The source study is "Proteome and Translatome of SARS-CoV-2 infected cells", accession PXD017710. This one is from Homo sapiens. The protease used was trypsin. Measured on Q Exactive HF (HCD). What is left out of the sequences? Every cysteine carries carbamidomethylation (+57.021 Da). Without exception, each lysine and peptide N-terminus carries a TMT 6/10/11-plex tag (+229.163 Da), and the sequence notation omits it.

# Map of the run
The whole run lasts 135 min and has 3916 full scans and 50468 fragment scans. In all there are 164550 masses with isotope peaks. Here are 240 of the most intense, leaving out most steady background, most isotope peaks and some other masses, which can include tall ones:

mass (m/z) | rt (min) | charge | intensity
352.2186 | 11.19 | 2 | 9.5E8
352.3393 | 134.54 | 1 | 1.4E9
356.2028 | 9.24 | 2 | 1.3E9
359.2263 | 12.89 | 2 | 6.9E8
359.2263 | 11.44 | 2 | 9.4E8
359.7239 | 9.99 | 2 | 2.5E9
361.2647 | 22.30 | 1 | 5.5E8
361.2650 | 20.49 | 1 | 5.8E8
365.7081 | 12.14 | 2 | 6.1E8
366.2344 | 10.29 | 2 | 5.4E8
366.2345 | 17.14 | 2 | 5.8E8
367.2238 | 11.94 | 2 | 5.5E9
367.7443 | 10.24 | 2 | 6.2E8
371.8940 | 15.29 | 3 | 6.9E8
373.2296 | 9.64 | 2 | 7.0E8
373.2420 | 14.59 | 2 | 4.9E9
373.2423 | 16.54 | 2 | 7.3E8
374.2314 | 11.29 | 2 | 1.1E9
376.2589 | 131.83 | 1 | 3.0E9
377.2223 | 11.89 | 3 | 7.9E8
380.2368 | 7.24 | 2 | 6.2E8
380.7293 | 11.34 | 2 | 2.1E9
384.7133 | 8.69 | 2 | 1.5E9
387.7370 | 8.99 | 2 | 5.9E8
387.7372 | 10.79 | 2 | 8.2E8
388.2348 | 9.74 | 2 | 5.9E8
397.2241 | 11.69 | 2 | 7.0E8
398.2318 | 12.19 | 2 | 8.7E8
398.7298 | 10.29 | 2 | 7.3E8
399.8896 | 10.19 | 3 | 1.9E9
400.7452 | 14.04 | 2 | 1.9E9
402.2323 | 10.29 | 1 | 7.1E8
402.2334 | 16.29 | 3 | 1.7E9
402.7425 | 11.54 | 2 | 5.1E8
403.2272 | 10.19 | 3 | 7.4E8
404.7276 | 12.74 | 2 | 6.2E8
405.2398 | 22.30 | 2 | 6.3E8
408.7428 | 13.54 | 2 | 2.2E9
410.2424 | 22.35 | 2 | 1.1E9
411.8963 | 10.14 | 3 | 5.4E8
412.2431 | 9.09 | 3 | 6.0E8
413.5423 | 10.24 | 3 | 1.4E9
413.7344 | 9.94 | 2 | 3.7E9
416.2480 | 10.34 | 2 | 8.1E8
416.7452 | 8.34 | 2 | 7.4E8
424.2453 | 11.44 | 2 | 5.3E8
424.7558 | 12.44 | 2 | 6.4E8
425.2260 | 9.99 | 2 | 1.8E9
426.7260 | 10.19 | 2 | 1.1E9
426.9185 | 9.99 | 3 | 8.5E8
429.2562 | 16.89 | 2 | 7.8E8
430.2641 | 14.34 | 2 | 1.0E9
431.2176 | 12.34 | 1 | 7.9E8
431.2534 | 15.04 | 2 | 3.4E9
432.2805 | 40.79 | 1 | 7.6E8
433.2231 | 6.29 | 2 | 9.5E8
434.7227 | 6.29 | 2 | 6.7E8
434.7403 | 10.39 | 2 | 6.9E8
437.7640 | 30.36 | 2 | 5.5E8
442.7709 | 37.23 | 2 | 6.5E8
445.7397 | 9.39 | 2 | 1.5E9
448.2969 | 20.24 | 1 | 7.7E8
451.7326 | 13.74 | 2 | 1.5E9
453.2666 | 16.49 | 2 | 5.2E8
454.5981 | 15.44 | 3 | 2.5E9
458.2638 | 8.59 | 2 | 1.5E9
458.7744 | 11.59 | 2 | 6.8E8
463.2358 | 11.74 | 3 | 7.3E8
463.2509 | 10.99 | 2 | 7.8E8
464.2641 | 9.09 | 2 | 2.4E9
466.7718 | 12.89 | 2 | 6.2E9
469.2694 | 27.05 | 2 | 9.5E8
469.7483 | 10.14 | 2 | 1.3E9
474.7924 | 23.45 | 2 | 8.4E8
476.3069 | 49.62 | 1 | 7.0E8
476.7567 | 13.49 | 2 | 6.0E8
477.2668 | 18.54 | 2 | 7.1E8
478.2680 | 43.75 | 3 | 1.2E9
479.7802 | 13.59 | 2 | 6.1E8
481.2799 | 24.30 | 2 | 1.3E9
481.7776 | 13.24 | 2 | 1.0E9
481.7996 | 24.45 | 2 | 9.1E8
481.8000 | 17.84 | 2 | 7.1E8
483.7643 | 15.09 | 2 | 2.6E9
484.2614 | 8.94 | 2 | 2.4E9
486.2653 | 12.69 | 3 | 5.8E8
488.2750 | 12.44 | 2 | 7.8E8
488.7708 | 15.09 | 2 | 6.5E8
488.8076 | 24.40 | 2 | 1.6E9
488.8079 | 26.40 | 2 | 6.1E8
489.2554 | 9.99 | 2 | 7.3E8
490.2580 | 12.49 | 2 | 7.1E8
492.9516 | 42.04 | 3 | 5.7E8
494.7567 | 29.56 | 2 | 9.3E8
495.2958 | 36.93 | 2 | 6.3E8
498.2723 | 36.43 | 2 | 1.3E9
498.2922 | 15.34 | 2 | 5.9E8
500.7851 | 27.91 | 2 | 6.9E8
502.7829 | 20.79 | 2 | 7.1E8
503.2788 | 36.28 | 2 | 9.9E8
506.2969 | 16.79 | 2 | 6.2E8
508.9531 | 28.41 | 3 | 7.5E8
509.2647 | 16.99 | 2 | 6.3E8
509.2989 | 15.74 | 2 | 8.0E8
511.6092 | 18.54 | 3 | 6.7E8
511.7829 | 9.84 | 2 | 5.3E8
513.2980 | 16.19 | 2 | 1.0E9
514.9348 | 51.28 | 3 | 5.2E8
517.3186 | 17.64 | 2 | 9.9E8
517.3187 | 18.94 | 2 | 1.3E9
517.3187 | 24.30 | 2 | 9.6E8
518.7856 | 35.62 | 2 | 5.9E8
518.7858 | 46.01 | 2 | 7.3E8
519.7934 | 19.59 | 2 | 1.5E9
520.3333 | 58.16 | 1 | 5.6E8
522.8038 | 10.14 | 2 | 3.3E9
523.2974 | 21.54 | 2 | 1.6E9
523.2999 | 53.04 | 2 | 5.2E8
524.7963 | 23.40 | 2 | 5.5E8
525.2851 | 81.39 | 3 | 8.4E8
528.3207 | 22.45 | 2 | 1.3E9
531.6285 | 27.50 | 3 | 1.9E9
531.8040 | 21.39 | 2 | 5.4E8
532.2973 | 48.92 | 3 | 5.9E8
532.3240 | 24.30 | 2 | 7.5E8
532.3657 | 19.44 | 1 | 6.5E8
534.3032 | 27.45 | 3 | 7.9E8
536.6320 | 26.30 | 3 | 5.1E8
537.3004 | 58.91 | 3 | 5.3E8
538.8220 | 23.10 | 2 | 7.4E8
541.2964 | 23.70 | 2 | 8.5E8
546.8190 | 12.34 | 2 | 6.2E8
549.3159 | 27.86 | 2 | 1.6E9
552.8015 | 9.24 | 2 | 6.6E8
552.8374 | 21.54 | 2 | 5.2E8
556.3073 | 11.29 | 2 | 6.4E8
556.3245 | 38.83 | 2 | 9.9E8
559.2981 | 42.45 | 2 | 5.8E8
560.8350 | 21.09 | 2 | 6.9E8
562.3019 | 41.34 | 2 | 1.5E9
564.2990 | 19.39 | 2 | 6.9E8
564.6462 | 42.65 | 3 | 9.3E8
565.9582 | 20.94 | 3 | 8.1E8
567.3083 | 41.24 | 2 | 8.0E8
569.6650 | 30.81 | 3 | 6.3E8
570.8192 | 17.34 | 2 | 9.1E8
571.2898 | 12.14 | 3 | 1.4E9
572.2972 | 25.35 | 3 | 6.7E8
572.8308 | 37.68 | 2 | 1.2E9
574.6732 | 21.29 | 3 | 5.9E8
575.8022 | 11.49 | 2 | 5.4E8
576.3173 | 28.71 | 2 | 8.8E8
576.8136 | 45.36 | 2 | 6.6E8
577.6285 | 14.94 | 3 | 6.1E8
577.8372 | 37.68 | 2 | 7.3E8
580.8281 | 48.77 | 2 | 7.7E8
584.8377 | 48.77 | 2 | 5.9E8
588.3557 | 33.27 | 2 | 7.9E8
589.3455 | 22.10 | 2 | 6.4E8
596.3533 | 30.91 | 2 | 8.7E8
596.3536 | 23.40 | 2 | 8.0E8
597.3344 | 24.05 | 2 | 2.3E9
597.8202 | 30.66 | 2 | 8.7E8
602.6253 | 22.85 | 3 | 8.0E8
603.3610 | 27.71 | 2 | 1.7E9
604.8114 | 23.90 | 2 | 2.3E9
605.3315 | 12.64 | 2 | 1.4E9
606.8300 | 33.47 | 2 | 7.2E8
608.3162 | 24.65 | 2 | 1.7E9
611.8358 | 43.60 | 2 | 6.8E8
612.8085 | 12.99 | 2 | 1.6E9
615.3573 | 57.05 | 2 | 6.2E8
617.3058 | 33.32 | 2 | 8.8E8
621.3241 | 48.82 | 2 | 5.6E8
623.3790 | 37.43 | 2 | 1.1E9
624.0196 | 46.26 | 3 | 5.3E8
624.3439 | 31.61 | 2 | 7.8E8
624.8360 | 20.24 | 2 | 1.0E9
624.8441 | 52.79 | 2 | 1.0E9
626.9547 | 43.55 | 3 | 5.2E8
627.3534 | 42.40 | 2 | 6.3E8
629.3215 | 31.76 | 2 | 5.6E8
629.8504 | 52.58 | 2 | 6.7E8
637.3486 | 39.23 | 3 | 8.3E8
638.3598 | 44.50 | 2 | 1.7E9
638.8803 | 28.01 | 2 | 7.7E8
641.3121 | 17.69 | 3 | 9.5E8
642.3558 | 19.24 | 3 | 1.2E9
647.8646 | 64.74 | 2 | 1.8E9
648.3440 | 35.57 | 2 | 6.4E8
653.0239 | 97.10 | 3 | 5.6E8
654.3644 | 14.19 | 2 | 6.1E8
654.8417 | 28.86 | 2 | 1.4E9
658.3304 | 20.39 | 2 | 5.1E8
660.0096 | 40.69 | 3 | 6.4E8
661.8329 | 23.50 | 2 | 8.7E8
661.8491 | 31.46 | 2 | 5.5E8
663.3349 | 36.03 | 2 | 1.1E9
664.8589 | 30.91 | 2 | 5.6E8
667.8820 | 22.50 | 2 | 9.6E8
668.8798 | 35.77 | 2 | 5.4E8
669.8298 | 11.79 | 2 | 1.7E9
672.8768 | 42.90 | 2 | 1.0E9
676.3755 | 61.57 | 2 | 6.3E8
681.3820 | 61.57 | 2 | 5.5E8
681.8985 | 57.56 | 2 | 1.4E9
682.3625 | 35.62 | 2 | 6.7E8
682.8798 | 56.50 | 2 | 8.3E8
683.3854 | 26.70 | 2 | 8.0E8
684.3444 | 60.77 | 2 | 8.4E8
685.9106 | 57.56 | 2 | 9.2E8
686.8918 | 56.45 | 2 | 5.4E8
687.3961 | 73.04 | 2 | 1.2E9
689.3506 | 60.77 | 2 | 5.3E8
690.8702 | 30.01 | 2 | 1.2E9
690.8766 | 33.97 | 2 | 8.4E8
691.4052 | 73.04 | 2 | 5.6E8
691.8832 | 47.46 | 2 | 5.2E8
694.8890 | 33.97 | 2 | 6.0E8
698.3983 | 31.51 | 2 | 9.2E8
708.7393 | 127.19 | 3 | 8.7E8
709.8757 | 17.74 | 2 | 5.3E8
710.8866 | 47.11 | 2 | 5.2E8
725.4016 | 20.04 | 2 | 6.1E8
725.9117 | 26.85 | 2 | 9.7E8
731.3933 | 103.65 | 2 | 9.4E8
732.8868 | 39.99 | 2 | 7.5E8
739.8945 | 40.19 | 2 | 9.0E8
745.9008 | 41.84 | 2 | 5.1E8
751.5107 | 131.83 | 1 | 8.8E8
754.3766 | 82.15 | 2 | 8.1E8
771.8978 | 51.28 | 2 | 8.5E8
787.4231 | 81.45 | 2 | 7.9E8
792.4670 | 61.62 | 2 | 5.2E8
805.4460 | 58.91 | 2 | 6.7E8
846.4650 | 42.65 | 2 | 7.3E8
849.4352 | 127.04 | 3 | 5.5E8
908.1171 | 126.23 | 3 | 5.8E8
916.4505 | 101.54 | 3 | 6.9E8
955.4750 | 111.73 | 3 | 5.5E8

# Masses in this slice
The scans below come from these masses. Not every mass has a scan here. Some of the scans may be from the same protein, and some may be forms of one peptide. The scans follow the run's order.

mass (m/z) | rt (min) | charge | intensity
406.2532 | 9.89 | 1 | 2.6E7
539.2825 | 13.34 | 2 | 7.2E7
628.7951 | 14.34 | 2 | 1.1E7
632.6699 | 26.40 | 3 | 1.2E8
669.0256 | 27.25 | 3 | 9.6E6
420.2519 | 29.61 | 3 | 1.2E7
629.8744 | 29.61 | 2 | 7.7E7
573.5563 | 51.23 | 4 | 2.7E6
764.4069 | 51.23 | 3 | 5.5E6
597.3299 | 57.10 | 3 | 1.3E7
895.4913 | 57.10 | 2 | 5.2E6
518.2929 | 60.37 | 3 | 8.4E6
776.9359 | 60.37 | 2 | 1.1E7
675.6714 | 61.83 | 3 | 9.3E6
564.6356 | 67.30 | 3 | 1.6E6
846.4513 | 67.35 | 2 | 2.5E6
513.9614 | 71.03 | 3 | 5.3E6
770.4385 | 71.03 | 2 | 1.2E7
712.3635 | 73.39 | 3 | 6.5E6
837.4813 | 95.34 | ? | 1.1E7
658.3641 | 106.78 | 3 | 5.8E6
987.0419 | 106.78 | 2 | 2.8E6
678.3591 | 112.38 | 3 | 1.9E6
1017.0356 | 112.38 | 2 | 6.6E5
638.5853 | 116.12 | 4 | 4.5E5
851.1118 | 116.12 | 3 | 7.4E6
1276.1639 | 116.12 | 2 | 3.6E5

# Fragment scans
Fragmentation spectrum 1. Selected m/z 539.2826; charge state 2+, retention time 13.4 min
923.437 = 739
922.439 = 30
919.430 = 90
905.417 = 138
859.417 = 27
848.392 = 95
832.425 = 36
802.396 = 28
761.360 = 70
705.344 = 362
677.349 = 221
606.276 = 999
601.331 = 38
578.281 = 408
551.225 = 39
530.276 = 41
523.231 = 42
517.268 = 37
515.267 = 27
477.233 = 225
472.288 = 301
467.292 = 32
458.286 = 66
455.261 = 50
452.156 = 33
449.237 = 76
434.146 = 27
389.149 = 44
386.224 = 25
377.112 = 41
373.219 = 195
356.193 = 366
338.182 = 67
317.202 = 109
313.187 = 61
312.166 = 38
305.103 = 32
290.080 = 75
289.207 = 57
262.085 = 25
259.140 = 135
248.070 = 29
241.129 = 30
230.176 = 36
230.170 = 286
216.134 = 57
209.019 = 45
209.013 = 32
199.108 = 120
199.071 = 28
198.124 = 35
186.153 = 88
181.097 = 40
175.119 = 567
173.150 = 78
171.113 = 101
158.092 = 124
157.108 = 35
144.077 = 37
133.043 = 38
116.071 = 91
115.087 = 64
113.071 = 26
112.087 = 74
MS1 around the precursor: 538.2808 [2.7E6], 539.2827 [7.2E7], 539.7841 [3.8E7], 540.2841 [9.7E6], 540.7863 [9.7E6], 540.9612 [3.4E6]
Identified fragments: 175.119 (y1) | 373.219 (y3) | 472.288 (y4) | 601.331 (y5) | 761.360 (y6) | 317.202 (b1) | 477.233 (b2) | 606.276 (b3) | 705.344 (b4) | 802.396 (b5) | 157.108 (y1-18) | 158.092 (y1-17) | 259.140 (y2-17) | 356.193 (y3-17) | 455.261 (y4-17) | 289.207 (a1) | 449.237 (a2) | 578.281 (a3) | 677.349 (a4) | 530.276 (parent-18^2) | 171.113 (PT-28 internal) | 181.097 (PT-18 internal) | 199.108 (PT internal) | 262.085 (CE-28 internal) | 290.080 (CE internal) | 389.149 (CEV internal) | 112.087 (immonium R-17) | 133.043 (immonium C(cam)) | 230.170 (cleaved tag)
ID: SCEVPTR
Assignment confidence: very high, 99%
Alternatives: none
From: Complement decay-accelerating factor (CD55, P08174)

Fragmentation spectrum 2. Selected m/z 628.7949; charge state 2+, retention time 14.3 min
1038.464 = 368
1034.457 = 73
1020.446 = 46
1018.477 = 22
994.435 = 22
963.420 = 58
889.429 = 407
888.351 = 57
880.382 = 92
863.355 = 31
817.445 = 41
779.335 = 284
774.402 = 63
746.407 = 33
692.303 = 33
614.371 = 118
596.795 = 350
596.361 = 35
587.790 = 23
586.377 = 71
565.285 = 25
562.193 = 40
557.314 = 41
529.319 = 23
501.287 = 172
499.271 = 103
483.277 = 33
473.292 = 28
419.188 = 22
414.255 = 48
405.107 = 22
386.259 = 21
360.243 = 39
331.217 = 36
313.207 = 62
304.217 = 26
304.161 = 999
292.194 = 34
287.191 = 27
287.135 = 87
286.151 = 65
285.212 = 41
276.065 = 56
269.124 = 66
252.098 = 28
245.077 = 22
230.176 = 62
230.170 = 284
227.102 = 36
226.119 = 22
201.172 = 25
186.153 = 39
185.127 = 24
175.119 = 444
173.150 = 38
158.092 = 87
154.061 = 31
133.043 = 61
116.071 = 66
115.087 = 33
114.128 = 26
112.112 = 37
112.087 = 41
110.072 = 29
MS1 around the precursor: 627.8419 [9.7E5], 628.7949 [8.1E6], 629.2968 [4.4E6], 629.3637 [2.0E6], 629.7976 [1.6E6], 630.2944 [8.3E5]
Identified fragments: 175.119 (y1) | 304.161 (y2) | 419.188 (y3) | 692.303 (y5) | 779.335 (y6) | 880.382 (y7) | 565.285 (b3) | 158.092 (y1-17) | 286.151 (y2-18) | 287.135 (y2-17) | 562.193 (y4-17) | 863.355 (y7-17) | 414.255 (b2-64) | 501.287 (b3-64) | 614.371 (b4-64) | 774.402 (b5-64) | 889.429 (b6-64) | 1018.477 (b7-64) | 596.795 (parent-64^2) | 405.107 (CDE internal) | 112.087 (immonium R-17) | 133.043 (immonium C(cam)) | 230.170 (cleaved tag)
ID: M(+15.99)TSICDER
Assignment confidence: very high, 99%
Alternatives: none
From: ATP-citrate synthase (ACLY, P53396)

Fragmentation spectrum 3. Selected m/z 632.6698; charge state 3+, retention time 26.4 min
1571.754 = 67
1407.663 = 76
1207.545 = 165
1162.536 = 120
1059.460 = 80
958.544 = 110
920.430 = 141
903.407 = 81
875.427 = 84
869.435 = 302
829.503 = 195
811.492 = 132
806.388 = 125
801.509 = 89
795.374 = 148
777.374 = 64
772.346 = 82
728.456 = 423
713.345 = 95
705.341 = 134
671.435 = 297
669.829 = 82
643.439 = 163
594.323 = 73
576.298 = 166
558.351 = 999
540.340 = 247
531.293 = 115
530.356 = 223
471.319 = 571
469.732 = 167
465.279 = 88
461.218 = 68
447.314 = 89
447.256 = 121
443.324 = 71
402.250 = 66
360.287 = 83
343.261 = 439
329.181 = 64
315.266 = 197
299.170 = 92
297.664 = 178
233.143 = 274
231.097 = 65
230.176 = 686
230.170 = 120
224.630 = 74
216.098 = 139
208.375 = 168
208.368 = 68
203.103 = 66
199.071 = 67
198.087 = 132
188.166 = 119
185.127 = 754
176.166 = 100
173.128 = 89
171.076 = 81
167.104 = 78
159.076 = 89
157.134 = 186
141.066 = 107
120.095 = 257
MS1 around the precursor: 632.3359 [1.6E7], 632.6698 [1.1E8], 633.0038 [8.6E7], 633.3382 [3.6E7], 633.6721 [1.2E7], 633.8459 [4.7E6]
Identified fragments: no assignments
ID: unidentified

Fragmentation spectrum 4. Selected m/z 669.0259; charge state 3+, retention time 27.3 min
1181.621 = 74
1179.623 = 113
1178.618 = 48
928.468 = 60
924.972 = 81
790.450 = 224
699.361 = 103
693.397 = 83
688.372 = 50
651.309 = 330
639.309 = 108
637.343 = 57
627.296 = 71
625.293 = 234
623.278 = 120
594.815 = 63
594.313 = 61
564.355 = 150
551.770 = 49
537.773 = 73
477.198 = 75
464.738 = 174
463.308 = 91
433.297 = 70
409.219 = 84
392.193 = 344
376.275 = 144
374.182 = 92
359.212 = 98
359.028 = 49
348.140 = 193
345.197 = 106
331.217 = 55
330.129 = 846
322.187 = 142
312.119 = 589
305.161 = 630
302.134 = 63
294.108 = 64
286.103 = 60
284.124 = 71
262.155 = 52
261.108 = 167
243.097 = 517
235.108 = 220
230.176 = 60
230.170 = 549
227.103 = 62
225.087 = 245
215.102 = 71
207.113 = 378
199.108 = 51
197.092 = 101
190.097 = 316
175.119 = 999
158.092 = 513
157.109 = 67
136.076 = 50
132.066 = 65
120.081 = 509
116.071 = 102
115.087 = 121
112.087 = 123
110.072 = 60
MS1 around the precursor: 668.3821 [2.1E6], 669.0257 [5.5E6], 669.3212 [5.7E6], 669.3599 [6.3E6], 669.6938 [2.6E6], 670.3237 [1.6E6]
Identified fragments: 376.275 (y1) | 463.308 (y2) | 564.355 (y3) | 693.397 (y4) | 790.450 (y5) | 359.212 (b1) | 928.468 (b6) | 464.738 (b6^2) | 551.770 (b8^2) | 699.361 (b4-17) | 331.217 (a1) | 112.087 (immonium R-17) | 230.170 (cleaved tag)
ID: ENSRPDSSLPETSK
Assignment confidence: high, 90%
Alternatives: none
From: DNA repair protein XRCC4 (XRCC4, Q13426)

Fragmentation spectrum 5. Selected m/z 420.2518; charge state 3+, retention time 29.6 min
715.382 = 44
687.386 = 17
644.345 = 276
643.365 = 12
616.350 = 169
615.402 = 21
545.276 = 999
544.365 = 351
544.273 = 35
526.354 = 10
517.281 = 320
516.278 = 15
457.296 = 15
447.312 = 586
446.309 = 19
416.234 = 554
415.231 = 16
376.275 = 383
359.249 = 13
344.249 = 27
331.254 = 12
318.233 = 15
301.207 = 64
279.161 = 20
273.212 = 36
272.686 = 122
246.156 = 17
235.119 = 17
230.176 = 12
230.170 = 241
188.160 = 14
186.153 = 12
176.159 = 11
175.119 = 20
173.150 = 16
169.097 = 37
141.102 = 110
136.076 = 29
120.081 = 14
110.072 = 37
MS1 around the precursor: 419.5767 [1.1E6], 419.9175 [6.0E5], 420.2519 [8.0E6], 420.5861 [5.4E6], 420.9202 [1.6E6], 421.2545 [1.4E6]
Identified fragments: 376.275 (y1) | 447.312 (y2) | 544.365 (y3) | 272.686 (y3^2) | 615.402 (y4) | 301.207 (b1) | 416.234 (b2) | 545.276 (b3) | 644.345 (b4) | 715.382 (b5) | 359.249 (y1-17) | 526.354 (y3-18) | 273.212 (a1) | 517.281 (a3) | 616.350 (a4) | 687.386 (a5) | 141.102 (AP-28 internal) | 169.097 (AP internal) | 230.170 (cleaved tag)
ID: ADEVAPAK
Assignment confidence: very high, 99%
Alternatives: none
From: ATP-citrate synthase (ACLY, P53396)

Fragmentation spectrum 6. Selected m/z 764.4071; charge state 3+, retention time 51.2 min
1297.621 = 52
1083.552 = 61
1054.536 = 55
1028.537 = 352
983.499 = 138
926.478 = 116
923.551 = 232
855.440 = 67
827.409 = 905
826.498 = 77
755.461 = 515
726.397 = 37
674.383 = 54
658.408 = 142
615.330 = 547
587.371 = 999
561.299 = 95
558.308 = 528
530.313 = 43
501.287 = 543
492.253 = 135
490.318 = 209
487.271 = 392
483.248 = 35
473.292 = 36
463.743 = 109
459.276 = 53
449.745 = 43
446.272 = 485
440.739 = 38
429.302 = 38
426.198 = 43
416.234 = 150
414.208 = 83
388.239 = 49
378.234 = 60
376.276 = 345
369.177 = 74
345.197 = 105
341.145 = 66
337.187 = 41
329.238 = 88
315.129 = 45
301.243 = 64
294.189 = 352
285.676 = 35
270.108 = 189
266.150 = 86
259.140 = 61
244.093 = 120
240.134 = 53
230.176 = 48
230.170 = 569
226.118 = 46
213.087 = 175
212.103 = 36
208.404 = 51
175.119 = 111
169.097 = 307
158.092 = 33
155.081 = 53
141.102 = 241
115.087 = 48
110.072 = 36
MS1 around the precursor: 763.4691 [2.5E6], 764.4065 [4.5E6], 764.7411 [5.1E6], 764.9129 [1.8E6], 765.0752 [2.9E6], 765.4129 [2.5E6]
Identified fragments: 376.276 (y1) | 490.318 (y2) | 587.371 (y3) | 294.189 (y3^2) | 658.408 (y4) | 755.461 (y5) | 378.234 (y5^2) | 826.498 (y6) | 923.551 (y7) | 345.197 (b1) | 416.234 (b2) | 487.271 (b3) | 558.308 (b4) | 615.330 (b5) | 827.409 (b7) | 926.478 (b8) | 983.499 (b9) | 1054.536 (b10) | 1297.621 (b13) | 473.292 (y2-17) | 285.676 (y3-17^2) | 388.239 (a2) | 459.276 (a3) | 530.313 (a4) | 141.102 (AP-28 internal) | 155.081 (GP internal) | 169.097 (AP internal) | 212.103 (PN internal) | 213.087 (PD internal) | 226.118 (AGP internal) | 240.134 (APA internal) | 244.093 (AGD internal) | 266.150 (PAP internal) | 270.108 (GPD internal) | 315.129 (AAGD internal) | 337.187 (APAP internal) | 341.145 (AGPD internal) | 369.177 (GPDV internal) | 230.170 (cleaved tag)
ID: DAAAGPDVGAAGDAPAPAPNK
Assignment confidence: very high, 99%
Alternatives: none
From: Diacylglycerol O-acyltransferase 1 (DGAT1, O75907)

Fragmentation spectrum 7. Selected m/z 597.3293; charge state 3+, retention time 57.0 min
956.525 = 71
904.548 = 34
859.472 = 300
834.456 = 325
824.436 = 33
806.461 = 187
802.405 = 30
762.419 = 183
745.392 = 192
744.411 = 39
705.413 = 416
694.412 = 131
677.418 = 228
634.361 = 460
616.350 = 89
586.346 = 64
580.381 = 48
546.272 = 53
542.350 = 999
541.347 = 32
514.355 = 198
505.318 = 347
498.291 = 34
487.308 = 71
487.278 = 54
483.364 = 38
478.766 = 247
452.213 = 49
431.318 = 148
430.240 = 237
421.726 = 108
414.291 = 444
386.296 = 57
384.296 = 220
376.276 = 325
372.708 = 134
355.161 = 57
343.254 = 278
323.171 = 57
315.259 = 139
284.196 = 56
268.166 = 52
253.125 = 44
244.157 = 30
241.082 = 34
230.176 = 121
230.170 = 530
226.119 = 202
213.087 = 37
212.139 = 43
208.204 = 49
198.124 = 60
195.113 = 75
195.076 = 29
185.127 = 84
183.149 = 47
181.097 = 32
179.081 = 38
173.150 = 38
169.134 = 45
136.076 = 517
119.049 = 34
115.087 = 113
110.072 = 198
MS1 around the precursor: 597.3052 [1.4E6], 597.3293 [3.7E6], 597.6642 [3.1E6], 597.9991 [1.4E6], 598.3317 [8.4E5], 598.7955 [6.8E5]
Identified fragments: 376.276 (y1) | 505.318 (y2) | 634.361 (y3) | 762.419 (y4) | 859.472 (y5) | 430.240 (y5^2) | 956.525 (y6) | 478.766 (y6^2) | 343.254 (b1) | 414.291 (b2) | 542.350 (b3) | 705.413 (b4) | 834.456 (b5) | 487.308 (y2-18) | 244.157 (y2-18^2) | 616.350 (y3-18) | 744.411 (y4-18) | 745.392 (y4-17) | 372.708 (y4-18^2) | 421.726 (y5-17^2) | 315.259 (a1) | 386.296 (a2) | 514.355 (a3) | 677.418 (a4) | 806.461 (a5) | 195.113 (PP internal) | 198.124 (PQ-28 internal) | 226.119 (PQ internal) | 323.171 (PPQ internal) | 355.161 (PQE internal) | 452.213 (EPPQ internal) | 136.076 (immonium Y) | 230.170 (cleaved tag)
ID: LAQYEPPQEEK
Assignment confidence: very high, 99%
Alternatives: none
From: c-Myc-binding protein (MYCBP, Q99417)

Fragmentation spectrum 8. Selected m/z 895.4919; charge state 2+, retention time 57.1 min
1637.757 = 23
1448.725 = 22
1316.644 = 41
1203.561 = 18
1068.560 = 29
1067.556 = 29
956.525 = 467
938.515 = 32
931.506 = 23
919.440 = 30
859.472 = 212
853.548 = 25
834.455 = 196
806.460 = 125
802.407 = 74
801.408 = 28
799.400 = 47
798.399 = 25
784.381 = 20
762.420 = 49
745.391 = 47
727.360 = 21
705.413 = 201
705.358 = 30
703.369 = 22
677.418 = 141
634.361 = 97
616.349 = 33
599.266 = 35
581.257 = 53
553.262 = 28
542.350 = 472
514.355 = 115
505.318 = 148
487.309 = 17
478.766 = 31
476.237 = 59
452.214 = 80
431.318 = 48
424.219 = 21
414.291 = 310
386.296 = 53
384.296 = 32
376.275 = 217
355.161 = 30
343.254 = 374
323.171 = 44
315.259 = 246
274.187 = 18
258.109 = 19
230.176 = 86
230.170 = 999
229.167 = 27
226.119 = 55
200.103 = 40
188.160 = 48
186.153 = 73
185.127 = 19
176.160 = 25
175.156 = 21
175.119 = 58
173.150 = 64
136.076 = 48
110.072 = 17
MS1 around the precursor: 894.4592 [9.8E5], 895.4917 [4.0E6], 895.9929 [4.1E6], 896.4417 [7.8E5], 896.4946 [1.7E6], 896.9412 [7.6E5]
The same neutral mass as scan 7, at another charge and at about the same time. Recurring here: that scan's b5, y1, y2, y3, y4, y5, y6 and y6^2.
Identified fragments: 376.275 (y1) | 505.318 (y2) | 634.361 (y3) | 762.420 (y4) | 859.472 (y5) | 956.525 (y6) | 478.766 (y6^2) | 343.254 (b1) | 414.291 (b2) | 542.350 (b3) | 705.413 (b4) | 834.455 (b5) | 931.506 (b6) | 487.309 (y2-18) | 616.349 (y3-18) | 745.391 (y4-17) | 938.515 (y6-18) | 1067.556 (y7-18) | 315.259 (a1) | 386.296 (a2) | 514.355 (a3) | 677.418 (a4) | 806.460 (a5) | 200.103 (AQ internal) | 226.119 (PQ internal) | 258.109 (QE internal) | 323.171 (PPQ internal) | 355.161 (PQE internal) | 452.214 (EPPQ internal) | 581.257 (PPQEE internal) | 136.076 (immonium Y) | 230.170 (cleaved tag) | 1068.560 (y7-18+i)
ID: LAQYEPPQEEK
Assignment confidence: very high, 99%
Alternatives: none
From: c-Myc-binding protein (MYCBP, Q99417)

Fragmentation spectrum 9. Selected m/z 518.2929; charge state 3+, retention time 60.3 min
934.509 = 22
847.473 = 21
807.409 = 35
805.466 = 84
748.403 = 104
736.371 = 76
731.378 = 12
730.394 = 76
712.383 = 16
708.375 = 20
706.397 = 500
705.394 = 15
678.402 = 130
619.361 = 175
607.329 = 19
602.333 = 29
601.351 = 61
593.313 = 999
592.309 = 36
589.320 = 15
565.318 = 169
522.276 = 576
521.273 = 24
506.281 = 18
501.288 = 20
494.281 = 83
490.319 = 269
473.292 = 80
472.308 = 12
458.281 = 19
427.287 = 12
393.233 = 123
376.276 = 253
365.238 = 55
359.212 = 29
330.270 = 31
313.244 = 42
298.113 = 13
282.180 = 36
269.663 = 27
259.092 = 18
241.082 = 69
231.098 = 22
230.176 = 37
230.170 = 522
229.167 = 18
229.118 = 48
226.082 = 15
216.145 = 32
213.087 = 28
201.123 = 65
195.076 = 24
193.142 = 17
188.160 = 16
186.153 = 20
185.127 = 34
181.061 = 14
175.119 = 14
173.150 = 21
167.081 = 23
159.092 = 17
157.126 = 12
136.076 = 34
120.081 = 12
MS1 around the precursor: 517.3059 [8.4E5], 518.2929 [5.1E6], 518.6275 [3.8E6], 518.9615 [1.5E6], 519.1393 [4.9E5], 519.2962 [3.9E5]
Identified fragments: 376.276 (y1) | 490.319 (y2) | 619.361 (y3) | 748.403 (y4) | 847.473 (y5) | 393.233 (b1) | 522.276 (b2) | 593.313 (b3) | 706.397 (b4) | 805.466 (b5) | 934.509 (b6) | 472.308 (y2-18) | 473.292 (y2-17) | 601.351 (y3-18) | 602.333 (y3-17) | 730.394 (y4-18) | 731.378 (y4-17) | 365.238 (a1) | 494.281 (a2) | 565.318 (a3) | 678.402 (a4) | 185.127 (AI internal) | 201.123 (VE-28 internal) | 229.118 (VE internal) | 231.098 (EE-28 internal) | 241.082 (EE-18 internal) | 259.092 (EE internal) | 136.076 (immonium Y) | 230.170 (cleaved tag)
ID: YEAIVEENK
Assignment confidence: very high, 99%
Alternatives: none
From: c-Myc-binding protein (MYCBP, Q99417)

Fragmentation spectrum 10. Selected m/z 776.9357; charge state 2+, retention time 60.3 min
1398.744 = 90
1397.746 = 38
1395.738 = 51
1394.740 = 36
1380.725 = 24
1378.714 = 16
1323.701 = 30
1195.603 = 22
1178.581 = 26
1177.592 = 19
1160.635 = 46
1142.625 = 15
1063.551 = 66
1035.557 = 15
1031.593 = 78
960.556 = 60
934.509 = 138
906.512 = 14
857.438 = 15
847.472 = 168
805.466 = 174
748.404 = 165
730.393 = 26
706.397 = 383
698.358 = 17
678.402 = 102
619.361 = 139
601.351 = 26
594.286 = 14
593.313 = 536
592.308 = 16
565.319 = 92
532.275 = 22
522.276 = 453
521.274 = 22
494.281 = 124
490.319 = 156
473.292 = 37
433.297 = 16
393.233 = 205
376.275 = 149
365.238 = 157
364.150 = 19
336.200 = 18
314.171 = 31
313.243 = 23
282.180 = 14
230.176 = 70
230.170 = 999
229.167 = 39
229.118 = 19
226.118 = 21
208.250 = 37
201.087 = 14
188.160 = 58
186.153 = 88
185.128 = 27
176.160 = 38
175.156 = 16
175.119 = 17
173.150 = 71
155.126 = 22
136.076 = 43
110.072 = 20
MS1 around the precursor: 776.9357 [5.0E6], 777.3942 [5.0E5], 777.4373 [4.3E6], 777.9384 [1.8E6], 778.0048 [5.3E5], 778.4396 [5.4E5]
The same neutral mass as scan 9, in a different charge state and at about the same time. Recurring here: scan 9's b4, b5, b6, y1, y2, y3, y4 and y5.
Identified fragments: 376.275 (y1) | 490.319 (y2) | 619.361 (y3) | 748.404 (y4) | 847.472 (y5) | 960.556 (y6) | 1031.593 (y7) | 1160.635 (y8) | 393.233 (b1) | 522.276 (b2) | 593.313 (b3) | 706.397 (b4) | 805.466 (b5) | 934.509 (b6) | 1063.551 (b7) | 1177.592 (b8) | 473.292 (y2-17) | 601.351 (y3-18) | 730.393 (y4-18) | 1142.625 (y8-18) | 365.238 (a1) | 494.281 (a2) | 565.319 (a3) | 678.402 (a4) | 906.512 (a6) | 1035.557 (a7) | 185.128 (AI internal) | 201.087 (EA internal) | 229.118 (VE internal) | 314.171 (EAI internal) | 136.076 (immonium Y) | 230.170 (cleaved tag)
ID: YEAIVEENK
Assignment confidence: very high, 99%
Alternatives: none
From: c-Myc-binding protein (MYCBP, Q99417)

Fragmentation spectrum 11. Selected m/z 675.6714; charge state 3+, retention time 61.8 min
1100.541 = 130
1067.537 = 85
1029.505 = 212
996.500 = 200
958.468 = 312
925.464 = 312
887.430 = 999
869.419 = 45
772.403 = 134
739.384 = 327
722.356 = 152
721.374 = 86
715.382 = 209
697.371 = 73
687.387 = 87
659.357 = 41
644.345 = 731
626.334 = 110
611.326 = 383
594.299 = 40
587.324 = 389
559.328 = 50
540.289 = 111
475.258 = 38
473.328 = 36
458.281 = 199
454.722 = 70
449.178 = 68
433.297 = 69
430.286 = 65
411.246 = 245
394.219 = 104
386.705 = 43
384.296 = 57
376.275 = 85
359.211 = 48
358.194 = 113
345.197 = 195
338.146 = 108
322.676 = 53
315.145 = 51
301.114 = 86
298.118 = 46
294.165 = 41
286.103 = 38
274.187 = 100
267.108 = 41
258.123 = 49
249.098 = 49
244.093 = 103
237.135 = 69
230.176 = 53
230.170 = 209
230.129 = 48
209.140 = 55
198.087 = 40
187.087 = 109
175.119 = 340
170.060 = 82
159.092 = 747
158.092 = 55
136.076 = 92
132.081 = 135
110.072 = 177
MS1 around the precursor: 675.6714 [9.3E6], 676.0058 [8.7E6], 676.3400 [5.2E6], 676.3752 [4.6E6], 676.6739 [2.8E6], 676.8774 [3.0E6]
Identified fragments: 175.119 (y1) | 274.187 (y2) | 411.246 (y3) | 540.289 (y4) | 611.326 (y5) | 739.384 (y6) | 925.464 (y7) | 996.500 (y8) | 1067.537 (y9) | 345.197 (b1) | 458.281 (b2) | 587.324 (b3) | 644.345 (b4) | 715.382 (b5) | 772.403 (b6) | 887.430 (b7) | 958.468 (b8) | 1029.505 (b9) | 1100.541 (b10) | 158.092 (y1-17) | 394.219 (y3-17) | 594.299 (y5-17) | 721.374 (y6-18) | 722.356 (y6-17) | 454.722 (y7-17^2) | 626.334 (b4-18) | 697.371 (b5-18) | 869.419 (b7-18) | 430.286 (a2) | 559.328 (a3) | 687.387 (a5) | 209.140 (HV-28 internal) | 230.129 (AW-28 internal) | 237.135 (HV internal) | 244.093 (AGD internal) | 249.098 (EH-18 internal) | 258.123 (AW internal) | 267.108 (EH internal) | 301.114 (GAGD internal) | 315.145 (WQ internal) | 338.146 (AEH internal) | 110.072 (immonium H) | 159.092 (immonium W) | 230.170 (cleaved tag)
ID: DLEGAGDAAAWQAEHVR
Assignment confidence: very high, 99%
Alternatives: none
From: Protein adenylyltransferase SelO, mitochondrial (SELENOO, Q9BVL4)

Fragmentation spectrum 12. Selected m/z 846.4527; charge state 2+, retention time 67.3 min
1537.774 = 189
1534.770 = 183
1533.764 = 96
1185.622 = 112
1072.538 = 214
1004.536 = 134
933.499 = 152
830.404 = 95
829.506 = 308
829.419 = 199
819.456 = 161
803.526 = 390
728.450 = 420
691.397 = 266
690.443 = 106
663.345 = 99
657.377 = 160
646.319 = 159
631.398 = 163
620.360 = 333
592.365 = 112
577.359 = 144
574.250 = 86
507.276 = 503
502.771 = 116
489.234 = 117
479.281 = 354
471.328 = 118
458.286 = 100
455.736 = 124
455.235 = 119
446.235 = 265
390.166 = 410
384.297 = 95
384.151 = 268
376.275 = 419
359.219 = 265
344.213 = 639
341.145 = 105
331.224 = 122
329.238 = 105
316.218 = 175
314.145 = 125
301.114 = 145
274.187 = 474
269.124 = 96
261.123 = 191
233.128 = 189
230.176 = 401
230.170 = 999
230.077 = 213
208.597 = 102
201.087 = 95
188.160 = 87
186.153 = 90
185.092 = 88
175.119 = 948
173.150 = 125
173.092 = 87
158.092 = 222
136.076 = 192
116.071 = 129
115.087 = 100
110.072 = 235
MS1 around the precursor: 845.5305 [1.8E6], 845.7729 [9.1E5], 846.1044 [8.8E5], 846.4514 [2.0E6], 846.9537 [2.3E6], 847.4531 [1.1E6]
Identified fragments: 175.119 (y1) | 446.235 (y4) | 1072.538 (y10) | 1185.622 (y11) | 344.213 (b1) | 507.276 (b2) | 620.360 (b3) | 691.397 (b4) | 819.456 (b5) | 933.499 (b6) | 1004.536 (b7) | 158.092 (y1-17) | 316.218 (a1) | 479.281 (a2) | 592.365 (a3) | 314.145 (AQN internal) | 136.076 (immonium Y) | 230.170 (cleaved tag)
ID: NYIAQNAIEAAER
Assignment confidence: very high, 99%
Alternatives: none
From: Protein adenylyltransferase SelO, mitochondrial (SELENOO, Q9BVL4)

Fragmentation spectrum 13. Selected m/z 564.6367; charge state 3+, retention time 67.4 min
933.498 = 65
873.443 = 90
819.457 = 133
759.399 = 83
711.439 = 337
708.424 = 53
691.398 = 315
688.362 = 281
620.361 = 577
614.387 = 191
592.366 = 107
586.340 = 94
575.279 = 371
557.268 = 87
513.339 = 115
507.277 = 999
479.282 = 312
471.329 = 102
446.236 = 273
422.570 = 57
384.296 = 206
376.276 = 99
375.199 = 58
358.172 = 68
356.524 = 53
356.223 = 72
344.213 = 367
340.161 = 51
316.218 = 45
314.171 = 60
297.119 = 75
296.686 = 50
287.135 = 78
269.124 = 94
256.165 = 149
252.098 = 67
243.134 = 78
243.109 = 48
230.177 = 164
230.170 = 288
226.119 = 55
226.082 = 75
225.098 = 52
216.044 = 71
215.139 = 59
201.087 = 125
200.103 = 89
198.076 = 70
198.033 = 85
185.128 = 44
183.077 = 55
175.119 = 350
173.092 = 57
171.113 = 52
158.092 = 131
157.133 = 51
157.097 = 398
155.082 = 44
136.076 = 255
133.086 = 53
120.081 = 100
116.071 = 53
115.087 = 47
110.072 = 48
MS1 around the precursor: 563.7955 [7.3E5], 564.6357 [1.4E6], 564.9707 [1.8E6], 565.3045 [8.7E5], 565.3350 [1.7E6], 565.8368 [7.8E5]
The same neutral mass as scan 12, in a different charge state and at about the same time. Recurring here: that scan's b1, b2, b3, b4, b5, b6, y1 and y4.
Identified fragments: 175.119 (y1) | 375.199 (y3) | 446.236 (y4) | 575.279 (y5) | 688.362 (y6) | 759.399 (y7) | 873.443 (y8) | 344.213 (b1) | 507.277 (b2) | 620.361 (b3) | 691.398 (b4) | 819.457 (b5) | 933.498 (b6) | 158.092 (y1-17) | 287.135 (y2-17) | 358.172 (y3-17) | 557.268 (y5-18) | 316.218 (a1) | 479.282 (a2) | 592.366 (a3) | 157.133 (IA-28 internal) | 173.092 (EA-28 internal) | 183.077 (EA-18 internal) | 185.128 (IA internal) | 200.103 (AQ internal) | 201.087 (EA internal) | 215.139 (IE-28 internal) | 243.109 (QN internal) | 243.134 (IE internal) | 314.171 (AIE internal) | 136.076 (immonium Y) | 230.170 (cleaved tag)
ID: NYIAQNAIEAAER
Assignment confidence: very high, 99%
Alternatives: none
From: Protein adenylyltransferase SelO, mitochondrial (SELENOO, Q9BVL4)

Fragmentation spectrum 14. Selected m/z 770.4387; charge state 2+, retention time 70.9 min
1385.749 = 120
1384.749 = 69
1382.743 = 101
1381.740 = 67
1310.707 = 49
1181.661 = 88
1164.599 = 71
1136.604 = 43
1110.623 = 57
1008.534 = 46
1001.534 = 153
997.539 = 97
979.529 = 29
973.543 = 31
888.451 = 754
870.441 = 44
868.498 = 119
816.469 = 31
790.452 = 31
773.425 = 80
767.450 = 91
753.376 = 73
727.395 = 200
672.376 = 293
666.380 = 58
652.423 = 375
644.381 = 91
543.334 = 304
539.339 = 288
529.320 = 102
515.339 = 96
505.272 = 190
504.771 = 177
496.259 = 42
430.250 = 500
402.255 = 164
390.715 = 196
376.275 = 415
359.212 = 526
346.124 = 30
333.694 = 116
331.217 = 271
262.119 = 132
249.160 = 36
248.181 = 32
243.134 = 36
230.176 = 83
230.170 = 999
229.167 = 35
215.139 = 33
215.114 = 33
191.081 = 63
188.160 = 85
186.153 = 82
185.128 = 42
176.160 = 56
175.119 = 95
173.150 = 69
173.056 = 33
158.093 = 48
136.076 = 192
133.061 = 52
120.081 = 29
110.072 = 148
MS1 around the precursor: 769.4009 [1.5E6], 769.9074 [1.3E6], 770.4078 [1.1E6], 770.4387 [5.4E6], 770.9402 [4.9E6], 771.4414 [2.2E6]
Identified fragments: 376.275 (y1) | 539.339 (y2) | 652.423 (y3) | 767.450 (y4) | 868.498 (y5) | 997.539 (y6) | 1110.623 (y7) | 1181.661 (y8) | 359.212 (b1) | 430.250 (b2) | 543.334 (b3) | 672.376 (b4) | 773.425 (b5) | 888.451 (b6) | 1001.534 (b7) | 1164.599 (b8) | 979.529 (y6-18) | 870.441 (b6-18) | 331.217 (a1) | 402.255 (a2) | 515.339 (a3) | 644.381 (a4) | 973.543 (a7) | 1136.604 (a8) | 185.128 (AL internal) | 215.139 (LE-28 internal) | 243.134 (LE internal) | 346.124 (ETD internal) | 136.076 (immonium Y) | 230.170 (cleaved tag)
ID: EALETDLYK
Assignment confidence: very high, 99%
Alternatives: none
From: DNA repair protein XRCC4 (XRCC4, Q13426)

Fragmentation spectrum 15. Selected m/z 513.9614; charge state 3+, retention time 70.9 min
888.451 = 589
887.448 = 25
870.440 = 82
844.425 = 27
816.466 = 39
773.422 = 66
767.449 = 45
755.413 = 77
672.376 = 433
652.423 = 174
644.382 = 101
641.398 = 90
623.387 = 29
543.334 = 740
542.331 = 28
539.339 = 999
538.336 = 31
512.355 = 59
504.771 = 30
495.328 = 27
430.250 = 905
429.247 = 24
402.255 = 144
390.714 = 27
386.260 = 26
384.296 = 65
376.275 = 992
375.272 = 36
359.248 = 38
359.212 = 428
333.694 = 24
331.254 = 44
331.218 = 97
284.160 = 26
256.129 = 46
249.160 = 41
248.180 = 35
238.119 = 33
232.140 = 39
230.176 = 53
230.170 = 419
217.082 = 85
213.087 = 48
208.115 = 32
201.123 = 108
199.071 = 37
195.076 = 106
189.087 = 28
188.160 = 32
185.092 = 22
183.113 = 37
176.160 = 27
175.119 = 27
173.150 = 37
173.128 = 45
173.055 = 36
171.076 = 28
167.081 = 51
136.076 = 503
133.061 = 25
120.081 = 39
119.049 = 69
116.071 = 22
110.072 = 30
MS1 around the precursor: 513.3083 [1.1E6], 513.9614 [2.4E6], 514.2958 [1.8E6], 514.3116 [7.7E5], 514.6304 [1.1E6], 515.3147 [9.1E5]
The same neutral mass as scan 14, at another charge and at about the same time. Shared peaks include scan 14's b3, b4, b5, b6, y1, y2, y3 and y4.
Identified fragments: 376.275 (y1) | 539.339 (y2) | 652.423 (y3) | 767.449 (y4) | 359.212 (b1) | 430.250 (b2) | 543.334 (b3) | 672.376 (b4) | 773.422 (b5) | 888.451 (b6) | 359.248 (y1-17) | 755.413 (b5-18) | 870.440 (b6-18) | 331.218 (a1) | 402.255 (a2) | 644.382 (a4) | 189.087 (TD-28 internal) | 199.071 (TD-18 internal) | 217.082 (TD internal) | 136.076 (immonium Y) | 230.170 (cleaved tag)
ID: EALETDLYK
Assignment confidence: very high, 99%
Alternatives: none
From: DNA repair protein XRCC4 (XRCC4, Q13426)

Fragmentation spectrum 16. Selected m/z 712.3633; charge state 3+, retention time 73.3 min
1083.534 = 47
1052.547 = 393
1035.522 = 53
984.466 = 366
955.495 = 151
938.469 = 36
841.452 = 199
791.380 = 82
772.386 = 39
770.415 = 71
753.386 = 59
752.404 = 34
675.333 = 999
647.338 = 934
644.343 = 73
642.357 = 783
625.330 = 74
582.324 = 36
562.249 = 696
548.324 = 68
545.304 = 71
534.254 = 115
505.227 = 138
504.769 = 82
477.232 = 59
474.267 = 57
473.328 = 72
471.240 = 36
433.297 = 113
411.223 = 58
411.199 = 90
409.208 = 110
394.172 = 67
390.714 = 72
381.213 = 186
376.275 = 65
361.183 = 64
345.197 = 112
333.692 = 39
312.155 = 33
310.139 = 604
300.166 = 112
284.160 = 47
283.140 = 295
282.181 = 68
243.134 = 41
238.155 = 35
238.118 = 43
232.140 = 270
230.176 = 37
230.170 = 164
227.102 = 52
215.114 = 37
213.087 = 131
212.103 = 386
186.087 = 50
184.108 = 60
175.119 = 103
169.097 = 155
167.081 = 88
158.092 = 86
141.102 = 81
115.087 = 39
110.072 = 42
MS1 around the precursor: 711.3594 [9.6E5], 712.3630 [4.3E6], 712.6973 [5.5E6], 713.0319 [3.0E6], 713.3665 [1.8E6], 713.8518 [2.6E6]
Identified fragments: 175.119 (y1) | 232.140 (y2) | 361.183 (y3) | 474.267 (y4) | 545.304 (y5) | 642.357 (y6) | 770.415 (y7) | 841.452 (y8) | 955.495 (y9) | 1052.547 (y10) | 345.197 (b1) | 505.227 (b2) | 562.249 (b3) | 675.333 (b4) | 772.386 (b5) | 984.466 (b7) | 1083.534 (b8) | 158.092 (y1-17) | 215.114 (y2-17) | 625.330 (y6-17) | 752.404 (y7-18) | 753.386 (y7-17) | 938.469 (y9-17) | 1035.522 (y10-17) | 477.232 (a2) | 534.254 (a3) | 647.338 (a4) | 141.102 (PA-28 internal) | 169.097 (PA internal) | 184.108 (PN-28 internal) | 186.087 (NA internal) | 212.103 (PN internal) | 213.087 (PD internal) | 243.134 (LE internal) | 282.181 (PAL internal) | 283.140 (PNA internal) | 310.139 (PPD internal) | 312.155 (PDV internal) | 409.208 (PPDV internal) | 411.199 (PNAQ internal) | 411.223 (PALE internal) | 230.170 (cleaved tag)
ID: DCGLPPDVPNAQPALEGR
Assignment confidence: very high, 99%
Alternatives: none
From: Complement decay-accelerating factor (CD55, P08174)

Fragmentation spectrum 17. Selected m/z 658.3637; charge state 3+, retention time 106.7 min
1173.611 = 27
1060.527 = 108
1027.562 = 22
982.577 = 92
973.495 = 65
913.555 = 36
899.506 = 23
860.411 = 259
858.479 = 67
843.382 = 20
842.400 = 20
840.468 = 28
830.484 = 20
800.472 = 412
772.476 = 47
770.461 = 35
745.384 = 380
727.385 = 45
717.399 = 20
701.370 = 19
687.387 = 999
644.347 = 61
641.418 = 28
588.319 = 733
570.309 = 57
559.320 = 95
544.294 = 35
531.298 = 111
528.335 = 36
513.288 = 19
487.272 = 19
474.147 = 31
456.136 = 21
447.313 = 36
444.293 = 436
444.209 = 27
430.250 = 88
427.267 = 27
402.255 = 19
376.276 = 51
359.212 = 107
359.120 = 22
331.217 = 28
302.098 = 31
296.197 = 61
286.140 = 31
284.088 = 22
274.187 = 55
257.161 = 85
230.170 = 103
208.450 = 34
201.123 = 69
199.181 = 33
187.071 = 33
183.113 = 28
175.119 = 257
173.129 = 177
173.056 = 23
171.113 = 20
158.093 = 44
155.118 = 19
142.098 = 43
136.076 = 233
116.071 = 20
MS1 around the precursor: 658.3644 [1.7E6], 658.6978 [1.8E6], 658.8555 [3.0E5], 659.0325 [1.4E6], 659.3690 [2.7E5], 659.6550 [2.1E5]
Identified fragments: 175.119 (y1) | 274.187 (y2) | 444.293 (y4) | 559.320 (y5) | 745.384 (y7) | 860.411 (y8) | 973.495 (y9) | 1060.527 (y10) | 1173.611 (y11) | 359.212 (b1) | 430.250 (b2) | 531.298 (b3) | 588.319 (b4) | 687.387 (b5) | 800.472 (b6) | 913.555 (b7) | 158.093 (y1-17) | 257.161 (y2-17) | 427.267 (y4-17) | 842.400 (y8-18) | 843.382 (y8-17) | 513.288 (b3-18) | 570.309 (b4-18) | 982.577 (b8-18) | 331.217 (a1) | 402.255 (a2) | 772.476 (a6) | 171.113 (GI internal) | 173.056 (DG internal) | 173.129 (LS-28 internal) | 183.113 (LS-18 internal) | 187.071 (GE internal) | 201.123 (LS internal) | 284.088 (DGE-18 internal) | 286.140 (IDG internal) | 302.098 (DGE internal) | 359.120 (GEDG internal) | 230.170 (cleaved tag)
ID: EATGVLLSIDGEDGIVR
Assignment confidence: very high, 99%
Alternatives: none
From: Transcription elongation factor SPT5 (SUPT5H, O00267)
Looks chimeric with: IGQLEEQLEQEAK (3+, m/z 658.37): 376.276 (y1) | 447.313 (y2) | 528.335 (b3) | 641.418 (b4) | 770.461 (b5) | 899.506 (b6) | 1027.562 (b7)

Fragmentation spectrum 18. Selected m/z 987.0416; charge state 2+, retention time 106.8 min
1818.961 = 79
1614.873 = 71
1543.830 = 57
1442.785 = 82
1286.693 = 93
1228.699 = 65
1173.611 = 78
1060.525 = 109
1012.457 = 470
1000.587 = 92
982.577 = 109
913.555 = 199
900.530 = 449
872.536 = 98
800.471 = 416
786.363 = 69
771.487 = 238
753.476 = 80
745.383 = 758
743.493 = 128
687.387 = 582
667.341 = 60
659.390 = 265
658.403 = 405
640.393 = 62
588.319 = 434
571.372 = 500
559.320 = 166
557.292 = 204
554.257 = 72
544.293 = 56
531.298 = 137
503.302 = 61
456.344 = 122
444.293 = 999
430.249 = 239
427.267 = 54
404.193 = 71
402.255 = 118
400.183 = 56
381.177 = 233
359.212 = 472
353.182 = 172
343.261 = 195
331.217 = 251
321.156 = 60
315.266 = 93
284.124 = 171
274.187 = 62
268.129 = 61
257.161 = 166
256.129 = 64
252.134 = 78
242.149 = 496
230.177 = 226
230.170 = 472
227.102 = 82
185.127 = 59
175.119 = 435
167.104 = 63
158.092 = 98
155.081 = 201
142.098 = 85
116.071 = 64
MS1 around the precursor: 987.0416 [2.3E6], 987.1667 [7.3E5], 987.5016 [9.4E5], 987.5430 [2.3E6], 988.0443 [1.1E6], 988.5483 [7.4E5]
Same neutral mass as scan 17, in a different charge state and at about the same time. Shared peaks include that scan's b7, y1, y2, y4, y5, y7, y10 and y11.
Identified fragments: 175.119 (y1) | 274.187 (y2) | 444.293 (y4) | 559.320 (y5) | 745.383 (y7) | 1060.525 (y10) | 1173.611 (y11) | 1286.693 (y12) | 1442.785 (y14) | 1543.830 (y15) | 1614.873 (y16) | 359.212 (b1) | 430.249 (b2) | 531.298 (b3) | 588.319 (b4) | 687.387 (b5) | 800.471 (b6) | 913.555 (b7) | 1000.587 (b8) | 1228.699 (b10) | 158.092 (y1-17) | 257.161 (y2-17) | 427.267 (y4-17) | 982.577 (b8-18) | 331.217 (a1) | 402.255 (a2) | 503.302 (a3) | 659.390 (a5) | 230.170 (cleaved tag)
ID: EATGVLLSIDGEDGIVR
Assignment confidence: very high, 99%
Alternatives: none
From: Transcription elongation factor SPT5 (SUPT5H, O00267)

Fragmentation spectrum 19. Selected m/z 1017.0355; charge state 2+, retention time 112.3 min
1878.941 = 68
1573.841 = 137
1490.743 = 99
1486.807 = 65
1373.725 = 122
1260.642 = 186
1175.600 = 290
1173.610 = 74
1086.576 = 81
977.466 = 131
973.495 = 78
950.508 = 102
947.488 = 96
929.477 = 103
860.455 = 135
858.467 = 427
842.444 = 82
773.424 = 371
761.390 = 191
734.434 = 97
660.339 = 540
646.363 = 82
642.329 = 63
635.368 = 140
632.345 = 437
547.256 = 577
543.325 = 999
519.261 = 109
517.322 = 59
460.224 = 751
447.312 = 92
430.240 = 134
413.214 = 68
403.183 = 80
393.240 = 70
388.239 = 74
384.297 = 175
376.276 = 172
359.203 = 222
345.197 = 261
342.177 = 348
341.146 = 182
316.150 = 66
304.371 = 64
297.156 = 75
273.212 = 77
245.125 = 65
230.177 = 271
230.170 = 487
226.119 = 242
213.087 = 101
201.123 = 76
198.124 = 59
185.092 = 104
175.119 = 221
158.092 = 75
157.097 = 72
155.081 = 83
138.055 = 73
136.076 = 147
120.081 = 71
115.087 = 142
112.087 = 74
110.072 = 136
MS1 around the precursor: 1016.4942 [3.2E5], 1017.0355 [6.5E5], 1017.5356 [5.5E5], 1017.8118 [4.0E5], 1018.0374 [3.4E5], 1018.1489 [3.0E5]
Identified fragments: 175.119 (y1) | 359.203 (y3) | 430.240 (y4) | 543.325 (y5) | 858.467 (y8) | 973.495 (y9) | 1086.576 (y10) | 1173.610 (y11) | 1260.642 (y12) | 1373.725 (y13) | 1486.807 (y14) | 1573.841 (y15) | 345.197 (b1) | 460.224 (b2) | 547.256 (b3) | 660.339 (b4) | 773.424 (b5) | 860.455 (b6) | 947.488 (b7) | 1175.600 (b9) | 1490.743 (b12) | 158.092 (y1-17) | 245.125 (y2-17) | 342.177 (y3-17) | 413.214 (y4-17) | 642.329 (b4-18) | 842.444 (b6-18) | 929.477 (b7-18) | 519.261 (a3) | 632.345 (a4) | 157.097 (PS-28 internal) | 185.092 (PS internal) | 201.123 (SI internal) | 316.150 (DSI internal) | 403.183 (SSLD internal) | 112.087 (immonium R-17) | 230.170 (cleaved tag)
ID: DDSIISSLDVTDIAPSR
Assignment confidence: very high, 99%
Alternatives: none
From: DNA repair protein XRCC4 (XRCC4, Q13426)

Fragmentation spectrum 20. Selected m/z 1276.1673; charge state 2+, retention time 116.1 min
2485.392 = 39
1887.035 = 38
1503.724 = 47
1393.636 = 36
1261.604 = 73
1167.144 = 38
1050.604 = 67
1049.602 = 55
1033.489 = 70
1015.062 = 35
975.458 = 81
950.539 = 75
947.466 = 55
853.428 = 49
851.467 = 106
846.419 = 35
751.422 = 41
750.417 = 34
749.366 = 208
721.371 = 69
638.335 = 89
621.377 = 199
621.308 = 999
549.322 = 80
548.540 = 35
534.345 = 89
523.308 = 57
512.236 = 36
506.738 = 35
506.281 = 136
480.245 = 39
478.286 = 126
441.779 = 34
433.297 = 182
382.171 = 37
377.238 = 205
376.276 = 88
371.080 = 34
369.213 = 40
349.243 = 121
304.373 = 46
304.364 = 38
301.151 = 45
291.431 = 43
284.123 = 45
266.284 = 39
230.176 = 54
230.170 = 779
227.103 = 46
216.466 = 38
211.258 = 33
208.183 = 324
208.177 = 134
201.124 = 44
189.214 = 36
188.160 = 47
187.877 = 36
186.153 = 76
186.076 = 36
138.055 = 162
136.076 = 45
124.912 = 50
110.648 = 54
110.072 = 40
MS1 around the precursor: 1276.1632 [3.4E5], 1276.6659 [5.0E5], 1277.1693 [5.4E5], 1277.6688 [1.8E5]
Identified fragments: 376.276 (y1) | 433.297 (y2) | 534.345 (y3) | 621.377 (y4) | 750.417 (y5) | 851.467 (y6) | 950.539 (y7) | 1049.602 (y8) | 377.238 (b1) | 506.281 (b2) | 621.308 (b3) | 749.366 (b4) | 846.419 (b5) | 975.458 (b6) | 751.422 (y12-18^2) | 349.243 (a1) | 478.286 (a2) | 721.371 (a4) | 947.466 (a6) | 201.124 (VT internal) | 227.103 (PE internal) | 284.123 (PEG internal) | 512.236 (PEGID internal) | 230.170 (cleaved tag) | 1050.604 (y8+i)
ID: FEDQPEGIDLEVVTESTGK
Assignment confidence: very high, 99%
Alternatives: none
From: Transcription elongation factor SPT5 (SUPT5H, O00267)

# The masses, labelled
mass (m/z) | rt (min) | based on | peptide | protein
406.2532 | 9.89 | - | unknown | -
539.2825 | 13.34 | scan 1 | SCEVPTR | CD55
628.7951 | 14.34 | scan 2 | M(+15.99)TSICDER | ACLY
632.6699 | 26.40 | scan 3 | unknown | -
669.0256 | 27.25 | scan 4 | ENSRPDSSLPETSK | XRCC4
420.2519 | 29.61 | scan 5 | ADEVAPAK | ACLY
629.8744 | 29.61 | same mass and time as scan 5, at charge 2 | ADEVAPAK | ACLY
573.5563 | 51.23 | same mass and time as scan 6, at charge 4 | DAAAGPDVGAAGDAPAPAPNK | DGAT1
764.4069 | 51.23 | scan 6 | DAAAGPDVGAAGDAPAPAPNK | DGAT1
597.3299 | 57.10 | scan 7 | LAQYEPPQEEK | MYCBP
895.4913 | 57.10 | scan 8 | LAQYEPPQEEK | MYCBP
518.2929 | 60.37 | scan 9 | YEAIVEENK | MYCBP
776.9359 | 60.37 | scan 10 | YEAIVEENK | MYCBP
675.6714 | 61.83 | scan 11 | DLEGAGDAAAWQAEHVR | SELENOO
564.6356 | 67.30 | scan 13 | NYIAQNAIEAAER | SELENOO
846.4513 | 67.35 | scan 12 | NYIAQNAIEAAER | SELENOO
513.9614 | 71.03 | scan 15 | EALETDLYK | XRCC4
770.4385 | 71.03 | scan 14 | EALETDLYK | XRCC4
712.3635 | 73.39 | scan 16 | DCGLPPDVPNAQPALEGR | CD55
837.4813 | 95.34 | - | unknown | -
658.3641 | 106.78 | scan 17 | EATGVLLSIDGEDGIVR | SUPT5H
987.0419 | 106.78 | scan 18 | EATGVLLSIDGEDGIVR | SUPT5H
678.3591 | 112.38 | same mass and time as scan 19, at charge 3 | DDSIISSLDVTDIAPSR | XRCC4
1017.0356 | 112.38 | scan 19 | DDSIISSLDVTDIAPSR | XRCC4
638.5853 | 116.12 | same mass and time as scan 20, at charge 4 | FEDQPEGIDLEVVTESTGK | SUPT5H
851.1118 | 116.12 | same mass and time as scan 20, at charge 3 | FEDQPEGIDLEVVTESTGK | SUPT5H
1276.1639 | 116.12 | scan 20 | FEDQPEGIDLEVVTESTGK | SUPT5H

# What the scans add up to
- Scans 1 and 16: 2 peptides of Complement decay-accelerating factor (CD55, P08174). These scans cover residues 35-52 and 97-103 of its 381 residues.
- Scans 2 and 5: 2 peptides of ATP-citrate synthase (ACLY, P53396). These scans cover residues 461-468 and 841-848 of its 1101 residues.
- Scans 4, 14, 15 and 19: 3 peptides of DNA repair protein XRCC4 (XRCC4, Q13426). These scans cover residues 170-178, 254-270 and 297-310 of its 336 residues.
- Scans 7, 8, 9 and 10: 2 peptides of c-Myc-binding protein (MYCBP, Q99417). These scans cover residues 76-84 and 90-100 of its 103 residues.
- Scans 11, 12 and 13: 2 peptides of Protein adenylyltransferase SelO, mitochondrial (SELENOO, Q9BVL4). These scans cover residues 569-585 and 598-610 of its 669 residues.
- Scans 17, 18 and 20: 2 peptides of Transcription elongation factor SPT5 (SUPT5H, O00267). These scans cover residues 396-414 and 1050-1066 of its 1087 residues.